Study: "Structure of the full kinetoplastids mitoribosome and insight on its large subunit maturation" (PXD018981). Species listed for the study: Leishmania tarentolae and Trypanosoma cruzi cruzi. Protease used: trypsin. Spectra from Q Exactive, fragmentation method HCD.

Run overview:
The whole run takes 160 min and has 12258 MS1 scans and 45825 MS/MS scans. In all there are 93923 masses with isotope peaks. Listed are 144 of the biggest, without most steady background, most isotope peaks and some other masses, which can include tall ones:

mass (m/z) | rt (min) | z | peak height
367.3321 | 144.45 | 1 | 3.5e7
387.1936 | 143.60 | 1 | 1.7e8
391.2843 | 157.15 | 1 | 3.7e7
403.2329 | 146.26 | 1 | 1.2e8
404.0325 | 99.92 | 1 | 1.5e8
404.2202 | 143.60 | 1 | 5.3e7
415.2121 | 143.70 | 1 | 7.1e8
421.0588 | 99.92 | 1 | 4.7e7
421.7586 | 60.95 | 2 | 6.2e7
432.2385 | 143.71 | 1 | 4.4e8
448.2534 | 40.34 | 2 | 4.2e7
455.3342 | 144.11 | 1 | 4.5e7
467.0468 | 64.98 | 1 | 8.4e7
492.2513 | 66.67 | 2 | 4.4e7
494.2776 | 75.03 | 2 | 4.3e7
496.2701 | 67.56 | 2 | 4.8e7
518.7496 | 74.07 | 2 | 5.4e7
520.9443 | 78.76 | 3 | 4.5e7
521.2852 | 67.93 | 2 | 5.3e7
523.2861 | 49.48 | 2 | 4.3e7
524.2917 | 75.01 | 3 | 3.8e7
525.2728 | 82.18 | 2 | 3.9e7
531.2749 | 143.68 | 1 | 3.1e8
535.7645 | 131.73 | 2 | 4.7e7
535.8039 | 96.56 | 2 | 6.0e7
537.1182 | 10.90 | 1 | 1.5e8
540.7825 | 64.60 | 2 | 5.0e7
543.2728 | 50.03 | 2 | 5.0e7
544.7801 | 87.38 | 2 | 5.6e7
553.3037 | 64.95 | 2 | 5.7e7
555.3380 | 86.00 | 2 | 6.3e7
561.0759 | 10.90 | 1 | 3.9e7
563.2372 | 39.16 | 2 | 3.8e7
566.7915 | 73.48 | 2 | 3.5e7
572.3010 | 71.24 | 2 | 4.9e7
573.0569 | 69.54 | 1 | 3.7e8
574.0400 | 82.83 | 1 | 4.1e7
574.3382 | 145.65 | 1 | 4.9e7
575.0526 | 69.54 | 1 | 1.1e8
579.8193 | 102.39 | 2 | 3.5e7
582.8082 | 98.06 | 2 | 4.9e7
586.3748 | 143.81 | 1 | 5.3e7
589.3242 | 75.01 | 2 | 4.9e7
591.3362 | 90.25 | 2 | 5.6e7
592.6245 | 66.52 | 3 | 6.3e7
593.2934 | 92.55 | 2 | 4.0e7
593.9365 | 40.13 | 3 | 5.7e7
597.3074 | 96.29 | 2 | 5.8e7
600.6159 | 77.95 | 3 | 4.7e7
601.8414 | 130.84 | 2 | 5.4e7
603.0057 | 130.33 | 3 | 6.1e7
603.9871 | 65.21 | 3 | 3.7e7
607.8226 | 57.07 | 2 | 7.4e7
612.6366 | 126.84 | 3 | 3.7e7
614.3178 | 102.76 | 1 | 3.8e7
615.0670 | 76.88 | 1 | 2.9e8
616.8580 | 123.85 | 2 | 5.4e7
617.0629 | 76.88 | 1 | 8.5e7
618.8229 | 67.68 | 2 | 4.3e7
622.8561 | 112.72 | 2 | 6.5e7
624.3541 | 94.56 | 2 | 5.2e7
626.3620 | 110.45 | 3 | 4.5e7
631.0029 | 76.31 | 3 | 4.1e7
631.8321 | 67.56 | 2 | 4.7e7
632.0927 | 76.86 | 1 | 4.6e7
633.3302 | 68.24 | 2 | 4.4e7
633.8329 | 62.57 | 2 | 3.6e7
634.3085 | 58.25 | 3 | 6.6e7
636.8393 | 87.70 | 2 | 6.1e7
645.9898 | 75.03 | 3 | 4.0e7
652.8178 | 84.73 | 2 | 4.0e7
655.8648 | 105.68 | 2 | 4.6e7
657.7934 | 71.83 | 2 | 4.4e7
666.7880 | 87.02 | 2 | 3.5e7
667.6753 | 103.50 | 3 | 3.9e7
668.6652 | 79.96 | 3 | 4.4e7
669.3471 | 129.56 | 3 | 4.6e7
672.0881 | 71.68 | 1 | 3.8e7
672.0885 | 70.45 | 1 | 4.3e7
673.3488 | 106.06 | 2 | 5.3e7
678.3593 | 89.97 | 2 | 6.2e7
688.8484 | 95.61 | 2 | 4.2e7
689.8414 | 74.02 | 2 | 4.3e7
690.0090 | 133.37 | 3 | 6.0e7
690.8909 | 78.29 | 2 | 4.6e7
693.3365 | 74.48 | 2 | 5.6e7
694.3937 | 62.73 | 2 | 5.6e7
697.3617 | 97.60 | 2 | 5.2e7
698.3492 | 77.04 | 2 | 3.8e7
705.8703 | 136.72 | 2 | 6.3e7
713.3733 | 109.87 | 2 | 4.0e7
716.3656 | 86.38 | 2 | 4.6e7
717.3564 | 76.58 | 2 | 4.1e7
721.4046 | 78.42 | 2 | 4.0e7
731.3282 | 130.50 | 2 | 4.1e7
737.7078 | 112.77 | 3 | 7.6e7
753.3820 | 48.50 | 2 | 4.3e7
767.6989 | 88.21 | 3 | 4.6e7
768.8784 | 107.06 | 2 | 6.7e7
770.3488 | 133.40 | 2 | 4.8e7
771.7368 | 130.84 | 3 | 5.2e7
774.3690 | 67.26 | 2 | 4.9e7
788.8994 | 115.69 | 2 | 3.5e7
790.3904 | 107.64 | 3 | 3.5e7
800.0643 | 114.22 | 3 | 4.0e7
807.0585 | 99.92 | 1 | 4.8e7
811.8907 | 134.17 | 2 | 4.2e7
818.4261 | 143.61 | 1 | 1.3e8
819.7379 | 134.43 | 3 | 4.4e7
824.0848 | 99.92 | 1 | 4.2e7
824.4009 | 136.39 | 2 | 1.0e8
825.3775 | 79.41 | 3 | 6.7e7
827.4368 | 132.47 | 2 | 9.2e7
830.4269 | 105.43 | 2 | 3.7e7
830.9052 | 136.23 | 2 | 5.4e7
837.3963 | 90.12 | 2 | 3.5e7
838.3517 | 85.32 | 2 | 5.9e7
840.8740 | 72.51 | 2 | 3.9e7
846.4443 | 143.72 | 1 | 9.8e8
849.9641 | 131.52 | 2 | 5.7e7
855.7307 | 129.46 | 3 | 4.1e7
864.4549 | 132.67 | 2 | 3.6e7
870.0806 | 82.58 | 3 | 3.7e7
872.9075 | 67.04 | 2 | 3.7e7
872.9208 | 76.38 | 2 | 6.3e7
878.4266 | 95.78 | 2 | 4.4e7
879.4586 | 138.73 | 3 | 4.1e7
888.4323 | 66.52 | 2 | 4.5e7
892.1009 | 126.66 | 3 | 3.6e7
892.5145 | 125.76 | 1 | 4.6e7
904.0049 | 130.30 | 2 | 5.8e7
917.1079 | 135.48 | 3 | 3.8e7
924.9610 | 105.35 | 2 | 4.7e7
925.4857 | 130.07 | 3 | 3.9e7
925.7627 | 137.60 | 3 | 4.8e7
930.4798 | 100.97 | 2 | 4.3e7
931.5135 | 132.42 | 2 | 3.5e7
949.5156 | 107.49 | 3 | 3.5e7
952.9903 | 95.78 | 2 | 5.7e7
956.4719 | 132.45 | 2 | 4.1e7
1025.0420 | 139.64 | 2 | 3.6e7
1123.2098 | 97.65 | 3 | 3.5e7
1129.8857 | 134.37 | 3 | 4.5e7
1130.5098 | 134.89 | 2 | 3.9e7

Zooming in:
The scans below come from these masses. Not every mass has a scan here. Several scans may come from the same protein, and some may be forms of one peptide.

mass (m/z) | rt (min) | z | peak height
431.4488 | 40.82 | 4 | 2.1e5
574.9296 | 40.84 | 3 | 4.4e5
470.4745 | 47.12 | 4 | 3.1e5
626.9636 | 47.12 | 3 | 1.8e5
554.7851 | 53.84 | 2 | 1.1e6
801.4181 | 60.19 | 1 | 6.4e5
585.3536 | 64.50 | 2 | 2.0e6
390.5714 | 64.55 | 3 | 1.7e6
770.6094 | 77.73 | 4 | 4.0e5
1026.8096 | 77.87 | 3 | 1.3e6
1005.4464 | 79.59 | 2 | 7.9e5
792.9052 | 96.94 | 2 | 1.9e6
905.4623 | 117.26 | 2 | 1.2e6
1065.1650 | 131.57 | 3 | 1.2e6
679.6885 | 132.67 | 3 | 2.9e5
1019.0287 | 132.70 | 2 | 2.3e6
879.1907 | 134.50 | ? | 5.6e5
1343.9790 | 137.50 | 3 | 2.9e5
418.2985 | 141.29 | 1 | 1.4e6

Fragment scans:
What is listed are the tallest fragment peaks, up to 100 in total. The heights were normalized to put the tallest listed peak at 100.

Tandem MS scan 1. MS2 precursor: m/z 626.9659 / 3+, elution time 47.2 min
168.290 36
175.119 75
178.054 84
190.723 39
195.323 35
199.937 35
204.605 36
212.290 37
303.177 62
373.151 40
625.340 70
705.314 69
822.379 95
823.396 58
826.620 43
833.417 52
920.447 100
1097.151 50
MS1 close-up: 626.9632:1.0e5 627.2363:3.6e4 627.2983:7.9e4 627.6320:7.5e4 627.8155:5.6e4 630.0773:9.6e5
Rank 1: RMEEYLHSKDSAEQR (90%)
Peak assignments: y1 at 175.119 | y2 at 303.177 | y6 at 705.314 | b6 at 822.379 | y7 at 833.417 | y8 at 920.447

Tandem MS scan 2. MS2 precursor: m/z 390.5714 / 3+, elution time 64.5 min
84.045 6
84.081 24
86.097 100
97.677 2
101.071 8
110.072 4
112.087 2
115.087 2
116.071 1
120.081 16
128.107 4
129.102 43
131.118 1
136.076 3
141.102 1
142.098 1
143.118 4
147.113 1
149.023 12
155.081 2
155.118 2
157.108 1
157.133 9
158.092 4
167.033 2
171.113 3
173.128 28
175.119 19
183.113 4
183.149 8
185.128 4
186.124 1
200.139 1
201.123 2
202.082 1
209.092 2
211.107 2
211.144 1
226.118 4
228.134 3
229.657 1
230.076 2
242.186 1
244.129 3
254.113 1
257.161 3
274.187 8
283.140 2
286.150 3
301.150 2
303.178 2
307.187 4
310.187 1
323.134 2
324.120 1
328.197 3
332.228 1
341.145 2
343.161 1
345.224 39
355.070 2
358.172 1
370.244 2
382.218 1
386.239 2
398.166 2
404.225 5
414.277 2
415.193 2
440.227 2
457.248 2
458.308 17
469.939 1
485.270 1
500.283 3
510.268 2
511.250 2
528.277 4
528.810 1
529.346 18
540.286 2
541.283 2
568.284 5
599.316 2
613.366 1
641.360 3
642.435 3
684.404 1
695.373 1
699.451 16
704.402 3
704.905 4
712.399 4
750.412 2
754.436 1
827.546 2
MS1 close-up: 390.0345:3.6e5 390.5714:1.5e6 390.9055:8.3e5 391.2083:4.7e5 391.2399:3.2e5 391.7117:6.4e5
Rank 1: LNDKGIAIAVR (99%)
Peak assignments: imm K-NH3 at 84.081 | imm L/I at 86.097 | imm R-NH3 at 112.087 | int(GI-CO) at 143.118 | y1-H2O at 157.108 | int(IA-CO) at 157.133 | y1-NH3 at 158.092 | int(GI) at 171.113 | y1 at 175.119 | int(IA) at 185.128 | int(KG) at 186.124 | a2 at 200.139 | int(ND-CO) at 202.082 | b2-NH3 at 211.107 | b2 at 228.134 | y4^2 at 229.657 | int(ND) at 230.076 | int(DK) at 244.129 | y2-NH3 at 257.161 | y2 at 274.187 | int(DKG) at 301.150 | y3-NH3 at 328.197 | b3 at 343.161 | y3 at 345.224 | int(NDK) at 358.172 | int(KGIA) at 370.244 | y8^2 at 414.277 | int(NDKG) at 415.193 | y4 at 458.308 | a5 at 500.283 | b5-H2O at 510.268 | b5-NH3 at 511.250 | b5 at 528.277 | y10^2 at 528.810 | y5 at 529.346 | a6 at 613.366 | b6 at 641.360 | y6 at 642.435 | a7 at 684.404 | b7-NH3 at 695.373 | y7 at 699.451 | b7 at 712.399 | y8 at 827.546

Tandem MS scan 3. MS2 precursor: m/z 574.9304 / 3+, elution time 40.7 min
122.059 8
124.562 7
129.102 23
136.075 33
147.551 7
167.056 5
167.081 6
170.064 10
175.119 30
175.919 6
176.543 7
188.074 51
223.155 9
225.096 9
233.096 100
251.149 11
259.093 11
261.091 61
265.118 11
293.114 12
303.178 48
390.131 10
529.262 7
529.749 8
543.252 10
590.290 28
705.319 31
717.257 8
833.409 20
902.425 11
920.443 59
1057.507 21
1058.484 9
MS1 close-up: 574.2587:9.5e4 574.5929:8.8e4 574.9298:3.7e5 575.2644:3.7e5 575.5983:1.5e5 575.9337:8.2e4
Relative to scan 1, the neutral mass is about 156.11 Da lighter. The peaks in common include that scan's y1, y2, y6, y7 and y8.
Rank 1: MEEYLHSKDSAEQR (99%)
Peak assignments: imm Y at 136.075 | y1 at 175.119 | int(LH-CO) at 223.155 | a2 at 233.096 | int(LH) at 251.149 | int(EE) at 259.093 | b2 at 261.091 | int(EY-CO) at 265.118 | int(EY) at 293.114 | y2 at 303.178 | b3 at 390.131 | y9^2 at 529.262 | y5 at 590.290 | y6 at 705.319 | y7 at 833.409 | y8-H2O at 902.425 | y8 at 920.443 | y9 at 1057.507

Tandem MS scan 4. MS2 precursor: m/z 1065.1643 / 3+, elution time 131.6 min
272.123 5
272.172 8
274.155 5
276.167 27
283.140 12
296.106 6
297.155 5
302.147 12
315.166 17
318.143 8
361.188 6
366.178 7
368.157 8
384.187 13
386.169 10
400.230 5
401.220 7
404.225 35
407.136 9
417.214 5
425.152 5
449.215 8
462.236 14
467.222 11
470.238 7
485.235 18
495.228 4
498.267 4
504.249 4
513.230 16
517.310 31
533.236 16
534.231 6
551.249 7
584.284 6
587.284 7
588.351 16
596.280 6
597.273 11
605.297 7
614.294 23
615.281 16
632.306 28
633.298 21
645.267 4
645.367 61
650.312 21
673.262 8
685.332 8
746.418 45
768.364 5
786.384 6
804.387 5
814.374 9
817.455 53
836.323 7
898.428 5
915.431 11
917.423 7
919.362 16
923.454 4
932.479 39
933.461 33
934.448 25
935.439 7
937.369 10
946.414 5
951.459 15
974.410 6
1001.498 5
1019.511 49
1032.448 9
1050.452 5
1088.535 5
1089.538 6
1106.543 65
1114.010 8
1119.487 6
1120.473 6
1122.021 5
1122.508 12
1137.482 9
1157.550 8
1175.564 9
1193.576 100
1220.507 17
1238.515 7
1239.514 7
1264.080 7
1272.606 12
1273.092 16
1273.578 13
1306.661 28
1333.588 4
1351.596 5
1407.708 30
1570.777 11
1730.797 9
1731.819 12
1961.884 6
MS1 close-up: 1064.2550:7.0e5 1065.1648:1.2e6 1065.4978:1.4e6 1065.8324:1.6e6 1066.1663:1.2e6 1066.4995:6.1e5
Rank 1: VNTSTFPGFPANTEC[Carbamidomethyl]YTLSSSDATGALQTR (99%)
Peak assignments: y2 at 276.167 | int(PAN) at 283.140 | b3-H2O at 297.155 | b3 at 315.166 | b4-H2O at 384.187 | y8-H2O^2 at 400.230 | y3 at 404.225 | int(C[Carbamidomethyl]YT-H2O) at 407.136 | int(C[Carbamidomethyl]YT) at 425.152 | int(FPGF) at 449.215 | int(PGFPA) at 470.238 | b5-H2O at 485.235 | int(PANTE) at 513.230 | y4 at 517.310 | int(PGFPAN) at 584.284 | y5 at 588.351 | b6-H2O at 632.306 | y6 at 645.367 | b6 at 650.312 | int(PANTEC[Carbamidomethyl]) at 673.262 | y7 at 746.418 | b8-H2O at 786.384 | b8 at 804.387 | y8 at 817.455 | y9 at 932.479 | b9 at 951.459 | y10-H2O at 1001.498 | y10 at 1019.511 | y11-H2O at 1088.535 | y11-H2O iso1 at 1089.538 | y11 at 1106.543 | y21^2 at 1122.021 | y12-H2O at 1175.564 | y12 at 1193.576 | y24-NH3^2 at 1264.080 | y13 at 1306.661 | y14 at 1407.708 | y15 at 1570.777 | y16 at 1730.797

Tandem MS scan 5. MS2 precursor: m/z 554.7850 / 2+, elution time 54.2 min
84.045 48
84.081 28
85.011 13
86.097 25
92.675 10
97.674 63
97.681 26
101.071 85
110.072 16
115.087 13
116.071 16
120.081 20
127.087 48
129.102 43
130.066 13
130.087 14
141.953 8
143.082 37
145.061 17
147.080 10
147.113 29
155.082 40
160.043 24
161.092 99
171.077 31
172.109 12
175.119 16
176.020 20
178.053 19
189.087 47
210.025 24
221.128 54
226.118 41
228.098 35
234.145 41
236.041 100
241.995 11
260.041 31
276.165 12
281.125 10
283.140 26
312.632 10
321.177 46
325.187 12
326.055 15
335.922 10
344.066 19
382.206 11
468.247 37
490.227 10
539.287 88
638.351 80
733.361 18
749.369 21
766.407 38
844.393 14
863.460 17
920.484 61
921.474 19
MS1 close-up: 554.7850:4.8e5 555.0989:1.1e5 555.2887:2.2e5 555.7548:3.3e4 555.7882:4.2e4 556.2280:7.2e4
Rank 1: TSGPQVAFSSK (99%)
Peak assignments: imm Q-NH3 at 84.045 | imm K-NH3 at 84.081 | imm Q at 101.071 | imm F at 120.081 | y1-H2O at 129.102 | y1-NH3 at 130.087 | y1 at 147.113 | a2 at 161.092 | b2-H2O at 171.077 | b2 at 189.087 | b3-H2O at 228.098 | y2 at 234.145 | int(GPQ) at 283.140 | y3 at 321.177 | int(PQV) at 325.187 | int(GPQV) at 382.206 | y4 at 468.247 | y5 at 539.287 | y6 at 638.351 | y7 at 766.407 | y8 at 863.460 | y9 at 920.484

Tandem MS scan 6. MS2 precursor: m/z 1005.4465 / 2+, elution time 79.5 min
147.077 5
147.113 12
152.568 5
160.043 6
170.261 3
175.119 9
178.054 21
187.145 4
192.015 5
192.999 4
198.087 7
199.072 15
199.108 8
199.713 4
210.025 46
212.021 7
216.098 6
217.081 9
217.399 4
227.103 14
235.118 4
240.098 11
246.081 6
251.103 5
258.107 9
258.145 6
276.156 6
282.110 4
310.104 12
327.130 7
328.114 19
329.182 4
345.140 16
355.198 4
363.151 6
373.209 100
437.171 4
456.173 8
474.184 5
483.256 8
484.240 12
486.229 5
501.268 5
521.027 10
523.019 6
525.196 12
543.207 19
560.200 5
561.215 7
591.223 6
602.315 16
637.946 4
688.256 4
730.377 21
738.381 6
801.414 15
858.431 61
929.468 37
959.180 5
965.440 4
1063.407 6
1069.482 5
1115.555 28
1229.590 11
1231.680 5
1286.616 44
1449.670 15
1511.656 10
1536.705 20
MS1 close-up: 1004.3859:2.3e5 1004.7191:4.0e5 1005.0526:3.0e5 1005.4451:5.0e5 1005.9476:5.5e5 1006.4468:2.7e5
Rank 1: ESEQSYGNWAGAGATQPEK (98%)
Peak assignments: y1 at 147.113 | int(QS-H2O) at 198.087 | b2-H2O at 199.072 | int(PE-CO) at 199.108 | int(QS) at 216.098 | b2 at 217.081 | int(PE) at 227.103 | int(EQ-H2O) at 240.098 | int(SY) at 251.103 | int(EQ) at 258.107 | y2-H2O at 258.145 | y2 at 276.156 | int(SEQ-H2O) at 327.130 | b3-H2O at 328.114 | int(SEQ) at 345.140 | y3-H2O at 355.198 | y3 at 373.209 | b4-H2O at 456.173 | b4 at 474.184 | y4-H2O at 483.256 | y4-NH3 at 484.240 | y4 at 501.268 | b5-H2O at 543.207 | b5 at 561.215 | y5 at 602.315 | y7 at 730.377 | y8 at 801.414 | y9 at 858.431 | y10 at 929.468 | b9-H2O at 1063.407 | y11 at 1115.555 | y12 at 1229.590 | y13 at 1286.616 | y14 at 1449.670 | y15 at 1536.705

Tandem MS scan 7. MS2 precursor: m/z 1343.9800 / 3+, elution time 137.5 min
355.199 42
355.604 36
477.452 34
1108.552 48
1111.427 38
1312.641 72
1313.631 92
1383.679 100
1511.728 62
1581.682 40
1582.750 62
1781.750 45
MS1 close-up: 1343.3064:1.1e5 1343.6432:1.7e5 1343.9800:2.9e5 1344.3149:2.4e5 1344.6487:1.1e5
Rank 1: ESEQSYGNWAGAGATQPEKLLDLAQAGFYQGTANMVPK isolated at M+2 (60%)
Peak assignments: int(PEK) at 355.199 | y10 at 1108.552 | y12 at 1312.641 | y13 at 1383.679 | y14 at 1511.728

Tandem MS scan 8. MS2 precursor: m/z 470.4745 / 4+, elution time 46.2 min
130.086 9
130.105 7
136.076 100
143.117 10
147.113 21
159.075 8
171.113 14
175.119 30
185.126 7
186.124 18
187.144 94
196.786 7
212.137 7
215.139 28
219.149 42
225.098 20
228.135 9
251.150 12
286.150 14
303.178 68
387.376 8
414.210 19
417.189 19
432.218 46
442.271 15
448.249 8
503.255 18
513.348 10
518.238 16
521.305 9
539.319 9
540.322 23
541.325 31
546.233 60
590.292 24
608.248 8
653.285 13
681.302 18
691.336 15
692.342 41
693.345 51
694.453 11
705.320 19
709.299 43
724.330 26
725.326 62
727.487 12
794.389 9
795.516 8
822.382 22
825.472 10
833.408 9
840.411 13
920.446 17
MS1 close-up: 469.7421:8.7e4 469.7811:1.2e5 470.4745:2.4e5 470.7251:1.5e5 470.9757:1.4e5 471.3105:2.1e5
Same neutral mass as scan 1, in a different charge state. Shared peaks include scan 1's b6, y1, y2, y6, y7 and y8.
Rank 1: RMEEYLHSKDSAEQR (99%)
Peak assignments: imm Y at 136.076 | int(SA) at 159.075 | y1 at 175.119 | int(HS) at 225.098 | int(LH) at 251.150 | y2-NH3 at 286.150 | y2 at 303.178 | y3-H2O at 414.210 | b3 at 417.189 | y3 at 432.218 | y4 at 503.255 | a4 at 518.238 | b4 at 546.233 | y5 at 590.292 | a5 at 681.302 | y6 at 705.320 | b5 at 709.299 | b12^2 at 724.330 | a6 at 794.389 | b6 at 822.382 | y7 at 833.408 | y8 at 920.446

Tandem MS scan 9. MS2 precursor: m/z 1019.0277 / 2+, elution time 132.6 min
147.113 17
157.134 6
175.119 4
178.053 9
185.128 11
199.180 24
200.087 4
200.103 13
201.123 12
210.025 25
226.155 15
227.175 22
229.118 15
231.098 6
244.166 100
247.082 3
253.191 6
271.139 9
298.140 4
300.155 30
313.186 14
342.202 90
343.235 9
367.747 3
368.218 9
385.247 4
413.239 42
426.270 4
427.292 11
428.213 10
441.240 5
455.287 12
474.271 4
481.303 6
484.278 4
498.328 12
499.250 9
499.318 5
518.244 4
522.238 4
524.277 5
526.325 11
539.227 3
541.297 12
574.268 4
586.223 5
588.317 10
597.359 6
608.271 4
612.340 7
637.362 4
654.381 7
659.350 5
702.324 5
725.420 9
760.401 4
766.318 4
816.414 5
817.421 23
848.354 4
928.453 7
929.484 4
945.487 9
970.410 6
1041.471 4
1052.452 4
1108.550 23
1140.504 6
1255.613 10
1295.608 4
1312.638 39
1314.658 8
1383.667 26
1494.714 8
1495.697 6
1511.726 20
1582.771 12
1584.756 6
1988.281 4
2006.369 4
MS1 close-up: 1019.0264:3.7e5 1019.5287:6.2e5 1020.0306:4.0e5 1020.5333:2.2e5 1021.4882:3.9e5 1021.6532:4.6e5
Rank 1: LLDLAQAGFYQGTANMVPK (99%)
Peak assignments: y1 at 147.113 | int(LA-CO) at 157.134 | int(LA) at 185.128 | a2 at 199.180 | int(AQ) at 200.103 | int(LD-CO) at 201.123 | y2-H2O at 226.155 | b2 at 227.175 | int(LD) at 229.118 | y2 at 244.166 | int(AQA) at 271.139 | int(DLA) at 300.155 | int(LAQ) at 313.186 | b3 at 342.202 | y3 at 343.235 | int(LDLA) at 413.239 | a4 at 427.292 | int(DLAQ) at 428.213 | b4 at 455.287 | y4 at 474.271 | a5 at 498.328 | b5 at 526.325 | y5 at 588.317 | b6-NH3 at 637.362 | b6 at 654.381 | y6 at 659.350 | b7 at 725.420 | y7 at 760.401 | y8 at 817.421 | y9-NH3 at 928.453 | y9 at 945.487 | y10 at 1108.550 | y11 at 1255.613 | y12-NH3 at 1295.608 | y12 at 1312.638 | y13 at 1383.667 | y14-NH3 at 1494.714 | y14 at 1511.726 | y15 at 1582.771

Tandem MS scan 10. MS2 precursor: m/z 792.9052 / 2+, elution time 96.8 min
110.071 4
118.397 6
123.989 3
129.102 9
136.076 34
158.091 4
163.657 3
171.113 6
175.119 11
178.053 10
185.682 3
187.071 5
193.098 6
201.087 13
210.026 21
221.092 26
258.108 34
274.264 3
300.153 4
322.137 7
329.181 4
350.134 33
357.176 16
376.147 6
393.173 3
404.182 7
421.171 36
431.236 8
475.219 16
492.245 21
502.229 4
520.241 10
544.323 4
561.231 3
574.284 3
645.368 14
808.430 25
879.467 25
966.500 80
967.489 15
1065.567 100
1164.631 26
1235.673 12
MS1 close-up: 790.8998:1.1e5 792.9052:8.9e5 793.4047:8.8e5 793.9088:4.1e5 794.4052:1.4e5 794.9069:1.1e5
Rank 1: YGEAVVSAYTLQQR (99%)
Peak assignments: imm Y at 136.076 | y1-NH3 at 158.091 | int(AV) at 171.113 | y1 at 175.119 | int(GE) at 187.071 | a2 at 193.098 | int(EA) at 201.087 | b2 at 221.092 | int(GEA) at 258.108 | int(EAV) at 300.153 | a3 at 322.137 | b3 at 350.134 | int(GEAV) at 357.176 | b4 at 421.171 | y3 at 431.236 | a5 at 492.245 | b5-H2O at 502.229 | b5 at 520.241 | y4 at 544.323 | y5 at 645.368 | y6 at 808.430 | y7 at 879.467 | y8 at 966.500 | y9 at 1065.567 | y10 at 1164.631 | y11 at 1235.673

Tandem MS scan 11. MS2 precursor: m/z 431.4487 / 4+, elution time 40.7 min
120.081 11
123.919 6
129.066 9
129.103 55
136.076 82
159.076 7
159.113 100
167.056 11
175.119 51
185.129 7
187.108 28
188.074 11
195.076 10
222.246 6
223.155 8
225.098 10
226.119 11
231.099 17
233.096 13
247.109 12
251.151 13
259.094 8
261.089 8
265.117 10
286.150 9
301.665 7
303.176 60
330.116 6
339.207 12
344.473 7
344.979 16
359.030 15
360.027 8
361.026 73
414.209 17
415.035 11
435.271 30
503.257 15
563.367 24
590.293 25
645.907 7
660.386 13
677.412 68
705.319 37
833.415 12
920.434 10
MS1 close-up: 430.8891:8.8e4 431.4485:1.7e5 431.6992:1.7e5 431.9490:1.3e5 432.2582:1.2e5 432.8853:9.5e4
Same neutral mass as scan 3, in a different charge state and at about the same time. Recurring here: that scan's b2, y1, y2, y5, y6, y7 and y8.
Rank 1: MEEYLHSKDSAEQR (99%)
Peak assignments: imm Y at 136.076 | y1 at 175.119 | a2 at 233.096 | b2 at 261.089 | y2-NH3 at 286.150 | y2 at 303.176 | y3-H2O at 414.209 | y4 at 503.257 | y5 at 590.293 | y6 at 705.319 | y7 at 833.415 | y8 at 920.434

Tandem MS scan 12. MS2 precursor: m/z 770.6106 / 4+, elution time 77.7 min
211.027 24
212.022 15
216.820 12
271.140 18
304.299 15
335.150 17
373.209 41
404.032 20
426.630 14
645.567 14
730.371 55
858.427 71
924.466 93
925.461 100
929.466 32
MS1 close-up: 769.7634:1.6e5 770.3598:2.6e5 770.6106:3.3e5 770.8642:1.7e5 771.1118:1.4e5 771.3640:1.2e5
Rank 1: GAAASAGAAQGAGKESEQSYGNWAGAGATQPEK isolated at M+1 (60%)
Peak assignments: b4 at 271.140 | y3 at 373.209 | y7 at 730.371 | y9 at 858.427 | y10 at 929.466

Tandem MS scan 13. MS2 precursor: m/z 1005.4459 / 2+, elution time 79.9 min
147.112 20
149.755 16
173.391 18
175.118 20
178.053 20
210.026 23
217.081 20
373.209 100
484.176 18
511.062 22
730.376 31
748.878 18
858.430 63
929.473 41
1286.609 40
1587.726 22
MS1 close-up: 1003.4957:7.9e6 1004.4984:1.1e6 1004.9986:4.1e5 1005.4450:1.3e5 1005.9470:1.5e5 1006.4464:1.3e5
Same precursor as scan 6 and at about the same time. Recurring here: scan 6's b2, y1, y3, y7, y9, y10 and y13.
Rank 1: ESEQSYGNWAGAGATQPEK (90%)
Peak assignments: y1 at 147.112 | b2 at 217.081 | y3 at 373.209 | y7 at 730.376 | y9 at 858.430 | y10 at 929.473 | y13 at 1286.609

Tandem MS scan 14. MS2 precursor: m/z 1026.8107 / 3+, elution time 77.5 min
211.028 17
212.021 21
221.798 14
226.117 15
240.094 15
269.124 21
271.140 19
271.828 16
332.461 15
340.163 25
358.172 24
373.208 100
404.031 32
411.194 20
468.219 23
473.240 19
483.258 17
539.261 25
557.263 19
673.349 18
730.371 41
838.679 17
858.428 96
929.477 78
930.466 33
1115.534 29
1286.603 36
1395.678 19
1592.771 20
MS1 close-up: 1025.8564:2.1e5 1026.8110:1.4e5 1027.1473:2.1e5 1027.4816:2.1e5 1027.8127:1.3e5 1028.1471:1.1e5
Relative to scan 6, the neutral mass is about 1068.53 Da heavier. Shared peaks include scan 6's y3, y7, y9, y10, y11 and y13.
Rank 1: GAAASAGAAQGAGKESEQSYGNWAGAGATQPEK (90%)
Peak assignments: int(QP) at 226.117 | b4 at 271.140 | b5-H2O at 340.163 | b5 at 358.172 | y3 at 373.208 | b6-H2O at 411.194 | b7-H2O at 468.219 | y4-H2O at 483.258 | b8-H2O at 539.261 | b8 at 557.263 | y6 at 673.349 | y7 at 730.371 | y9 at 858.428 | y10 at 929.477 | y11 at 1115.534 | y13 at 1286.603

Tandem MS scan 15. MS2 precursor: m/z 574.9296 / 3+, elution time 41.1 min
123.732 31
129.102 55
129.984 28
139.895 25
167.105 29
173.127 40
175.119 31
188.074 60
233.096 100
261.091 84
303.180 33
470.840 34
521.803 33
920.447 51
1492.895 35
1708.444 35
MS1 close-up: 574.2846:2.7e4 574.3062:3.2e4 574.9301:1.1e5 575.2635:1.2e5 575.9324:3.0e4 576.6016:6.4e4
The same neutral mass as scan 11, at another charge and at about the same time. Recurring here: that scan's b2, y1, y2 and y8.
Rank 1: MEEYLHSKDSAEQR (90%)
Peak assignments: y1 at 175.119 | a2 at 233.096 | b2 at 261.091 | y2 at 303.180 | y8 at 920.447

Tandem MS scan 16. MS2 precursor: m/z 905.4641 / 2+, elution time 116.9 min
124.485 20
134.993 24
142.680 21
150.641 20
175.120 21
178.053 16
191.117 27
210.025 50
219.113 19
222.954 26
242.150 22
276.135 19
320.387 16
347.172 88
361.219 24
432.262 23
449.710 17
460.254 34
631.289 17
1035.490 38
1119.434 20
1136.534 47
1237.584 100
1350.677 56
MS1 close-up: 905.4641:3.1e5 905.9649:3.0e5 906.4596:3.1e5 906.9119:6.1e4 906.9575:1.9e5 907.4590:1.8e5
Rank 1: AFQLLTTGSC[Carbamidomethyl]AEAVVSR (99%)
Peak assignments: y1 at 175.120 | a2 at 191.117 | b2 at 219.113 | int(QL) at 242.150 | int(FQ) at 276.135 | b3 at 347.172 | y3 at 361.219 | a4 at 432.262 | b4 at 460.254 | y10 at 1035.490 | y11 at 1136.534 | y12 at 1237.584 | y13 at 1350.677

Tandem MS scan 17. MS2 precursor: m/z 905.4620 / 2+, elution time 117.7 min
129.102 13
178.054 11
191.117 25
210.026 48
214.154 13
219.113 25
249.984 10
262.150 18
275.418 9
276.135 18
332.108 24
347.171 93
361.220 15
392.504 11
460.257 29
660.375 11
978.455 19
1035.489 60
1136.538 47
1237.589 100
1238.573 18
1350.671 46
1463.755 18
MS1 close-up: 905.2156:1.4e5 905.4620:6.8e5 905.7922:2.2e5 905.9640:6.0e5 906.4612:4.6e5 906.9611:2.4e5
The same precursor as scan 16. The peaks in common include scan 16's b2, b3, b4, y3, y10, y11, y12 and y13.
Rank 1: AFQLLTTGSC[Carbamidomethyl]AEAVVSR (99%)
Peak assignments: a2 at 191.117 | b2 at 219.113 | y2 at 262.150 | int(FQ) at 276.135 | b3 at 347.171 | y3 at 361.220 | b4 at 460.257 | y6 at 660.375 | y10 at 1035.489 | y11 at 1136.538 | y12 at 1237.589 | y13 at 1350.671 | y14 at 1463.755

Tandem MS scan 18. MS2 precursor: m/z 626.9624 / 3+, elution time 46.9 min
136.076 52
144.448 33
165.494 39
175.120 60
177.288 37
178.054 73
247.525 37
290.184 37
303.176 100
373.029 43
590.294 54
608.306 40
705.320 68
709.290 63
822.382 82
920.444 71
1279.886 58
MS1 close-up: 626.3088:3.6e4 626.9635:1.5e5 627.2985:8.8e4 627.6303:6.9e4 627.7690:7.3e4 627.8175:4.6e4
Same neutral mass as scan 8, in a different charge state. Recurring here: scan 8's b5, b6, y1, y2, y5, y6 and y8.
Rank 1: RMEEYLHSKDSAEQR (99%)
Peak assignments: imm Y at 136.076 | y1 at 175.120 | y2 at 303.176 | y5 at 590.294 | y6 at 705.320 | b5 at 709.290 | b6 at 822.382 | y8 at 920.444

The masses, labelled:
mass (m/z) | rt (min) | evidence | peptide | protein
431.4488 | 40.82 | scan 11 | MEEYLHSKDSAEQR | RESC1/2 CYTH-like domain-containing protein (A0A640KGE7)
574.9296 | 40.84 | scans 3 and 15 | MEEYLHSKDSAEQR | RESC1/2 CYTH-like domain-containing protein (A0A640KGE7)
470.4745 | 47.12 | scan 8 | RMEEYLHSKDSAEQR | RESC1/2 CYTH-like domain-containing protein (A0A640KGE7)
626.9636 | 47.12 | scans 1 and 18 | RMEEYLHSKDSAEQR | RESC1/2 CYTH-like domain-containing protein (A0A640KGE7)
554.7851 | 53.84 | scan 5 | TSGPQVAFSSK | RESC1/2 CYTH-like domain-containing protein (A0A640KGE7)
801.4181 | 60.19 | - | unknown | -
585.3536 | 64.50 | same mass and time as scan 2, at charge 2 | LNDKGIAIAVR | RESC1/2 CYTH-like domain-containing protein (A0A640KGE7)
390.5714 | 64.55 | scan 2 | LNDKGIAIAVR | RESC1/2 CYTH-like domain-containing protein (A0A640KGE7)
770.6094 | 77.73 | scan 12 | GAAASAGAAQGAGKESEQSYGNWAGAGATQPEK isolated at M+1 (uncertain) | RESC1/2 CYTH-like domain-containing protein (A0A640KGE7), if the peptide is right
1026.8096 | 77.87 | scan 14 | GAAASAGAAQGAGKESEQSYGNWAGAGATQPEK | RESC1/2 CYTH-like domain-containing protein (A0A640KGE7)
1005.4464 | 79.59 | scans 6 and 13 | ESEQSYGNWAGAGATQPEK | RESC1/2 CYTH-like domain-containing protein (A0A640KGE7)
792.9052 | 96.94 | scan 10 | YGEAVVSAYTLQQR | RESC1/2 CYTH-like domain-containing protein (A0A640KGE7)
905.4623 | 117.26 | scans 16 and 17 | AFQLLTTGSC[Carbamidomethyl]AEAVVSR | RESC1/2 CYTH-like domain-containing protein (A0A640KGE7)
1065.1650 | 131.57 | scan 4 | VNTSTFPGFPANTEC[Carbamidomethyl]YTLSSSDATGALQTR | RESC1/2 CYTH-like domain-containing protein (A0A640KGE7)
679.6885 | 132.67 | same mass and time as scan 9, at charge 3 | LLDLAQAGFYQGTANMVPK | RESC1/2 CYTH-like domain-containing protein (A0A640KGE7)
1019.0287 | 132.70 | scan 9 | LLDLAQAGFYQGTANMVPK | RESC1/2 CYTH-like domain-containing protein (A0A640KGE7)
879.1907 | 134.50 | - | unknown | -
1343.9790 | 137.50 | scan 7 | ESEQSYGNWAGAGATQPEKLLDLAQAGFYQGTANMVPK isolated at M+2 (uncertain) | RESC1/2 CYTH-like domain-containing protein (A0A640KGE7), if the peptide is right
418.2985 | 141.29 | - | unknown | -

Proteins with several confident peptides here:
- Scans 1, 2, 3, 4, 5, 6, 8, 9, 10, 11, 13, 14, 15, 16, 17 and 18: 10 peptides of RESC1/2 CYTH-like domain-containing protein (LtaPh_2206300, A0A640KGE7). These scans cover residues 60-70, 119-232, 269-282 and 423-433 of its 512 residues. Scans 7 and 12 may belong here too.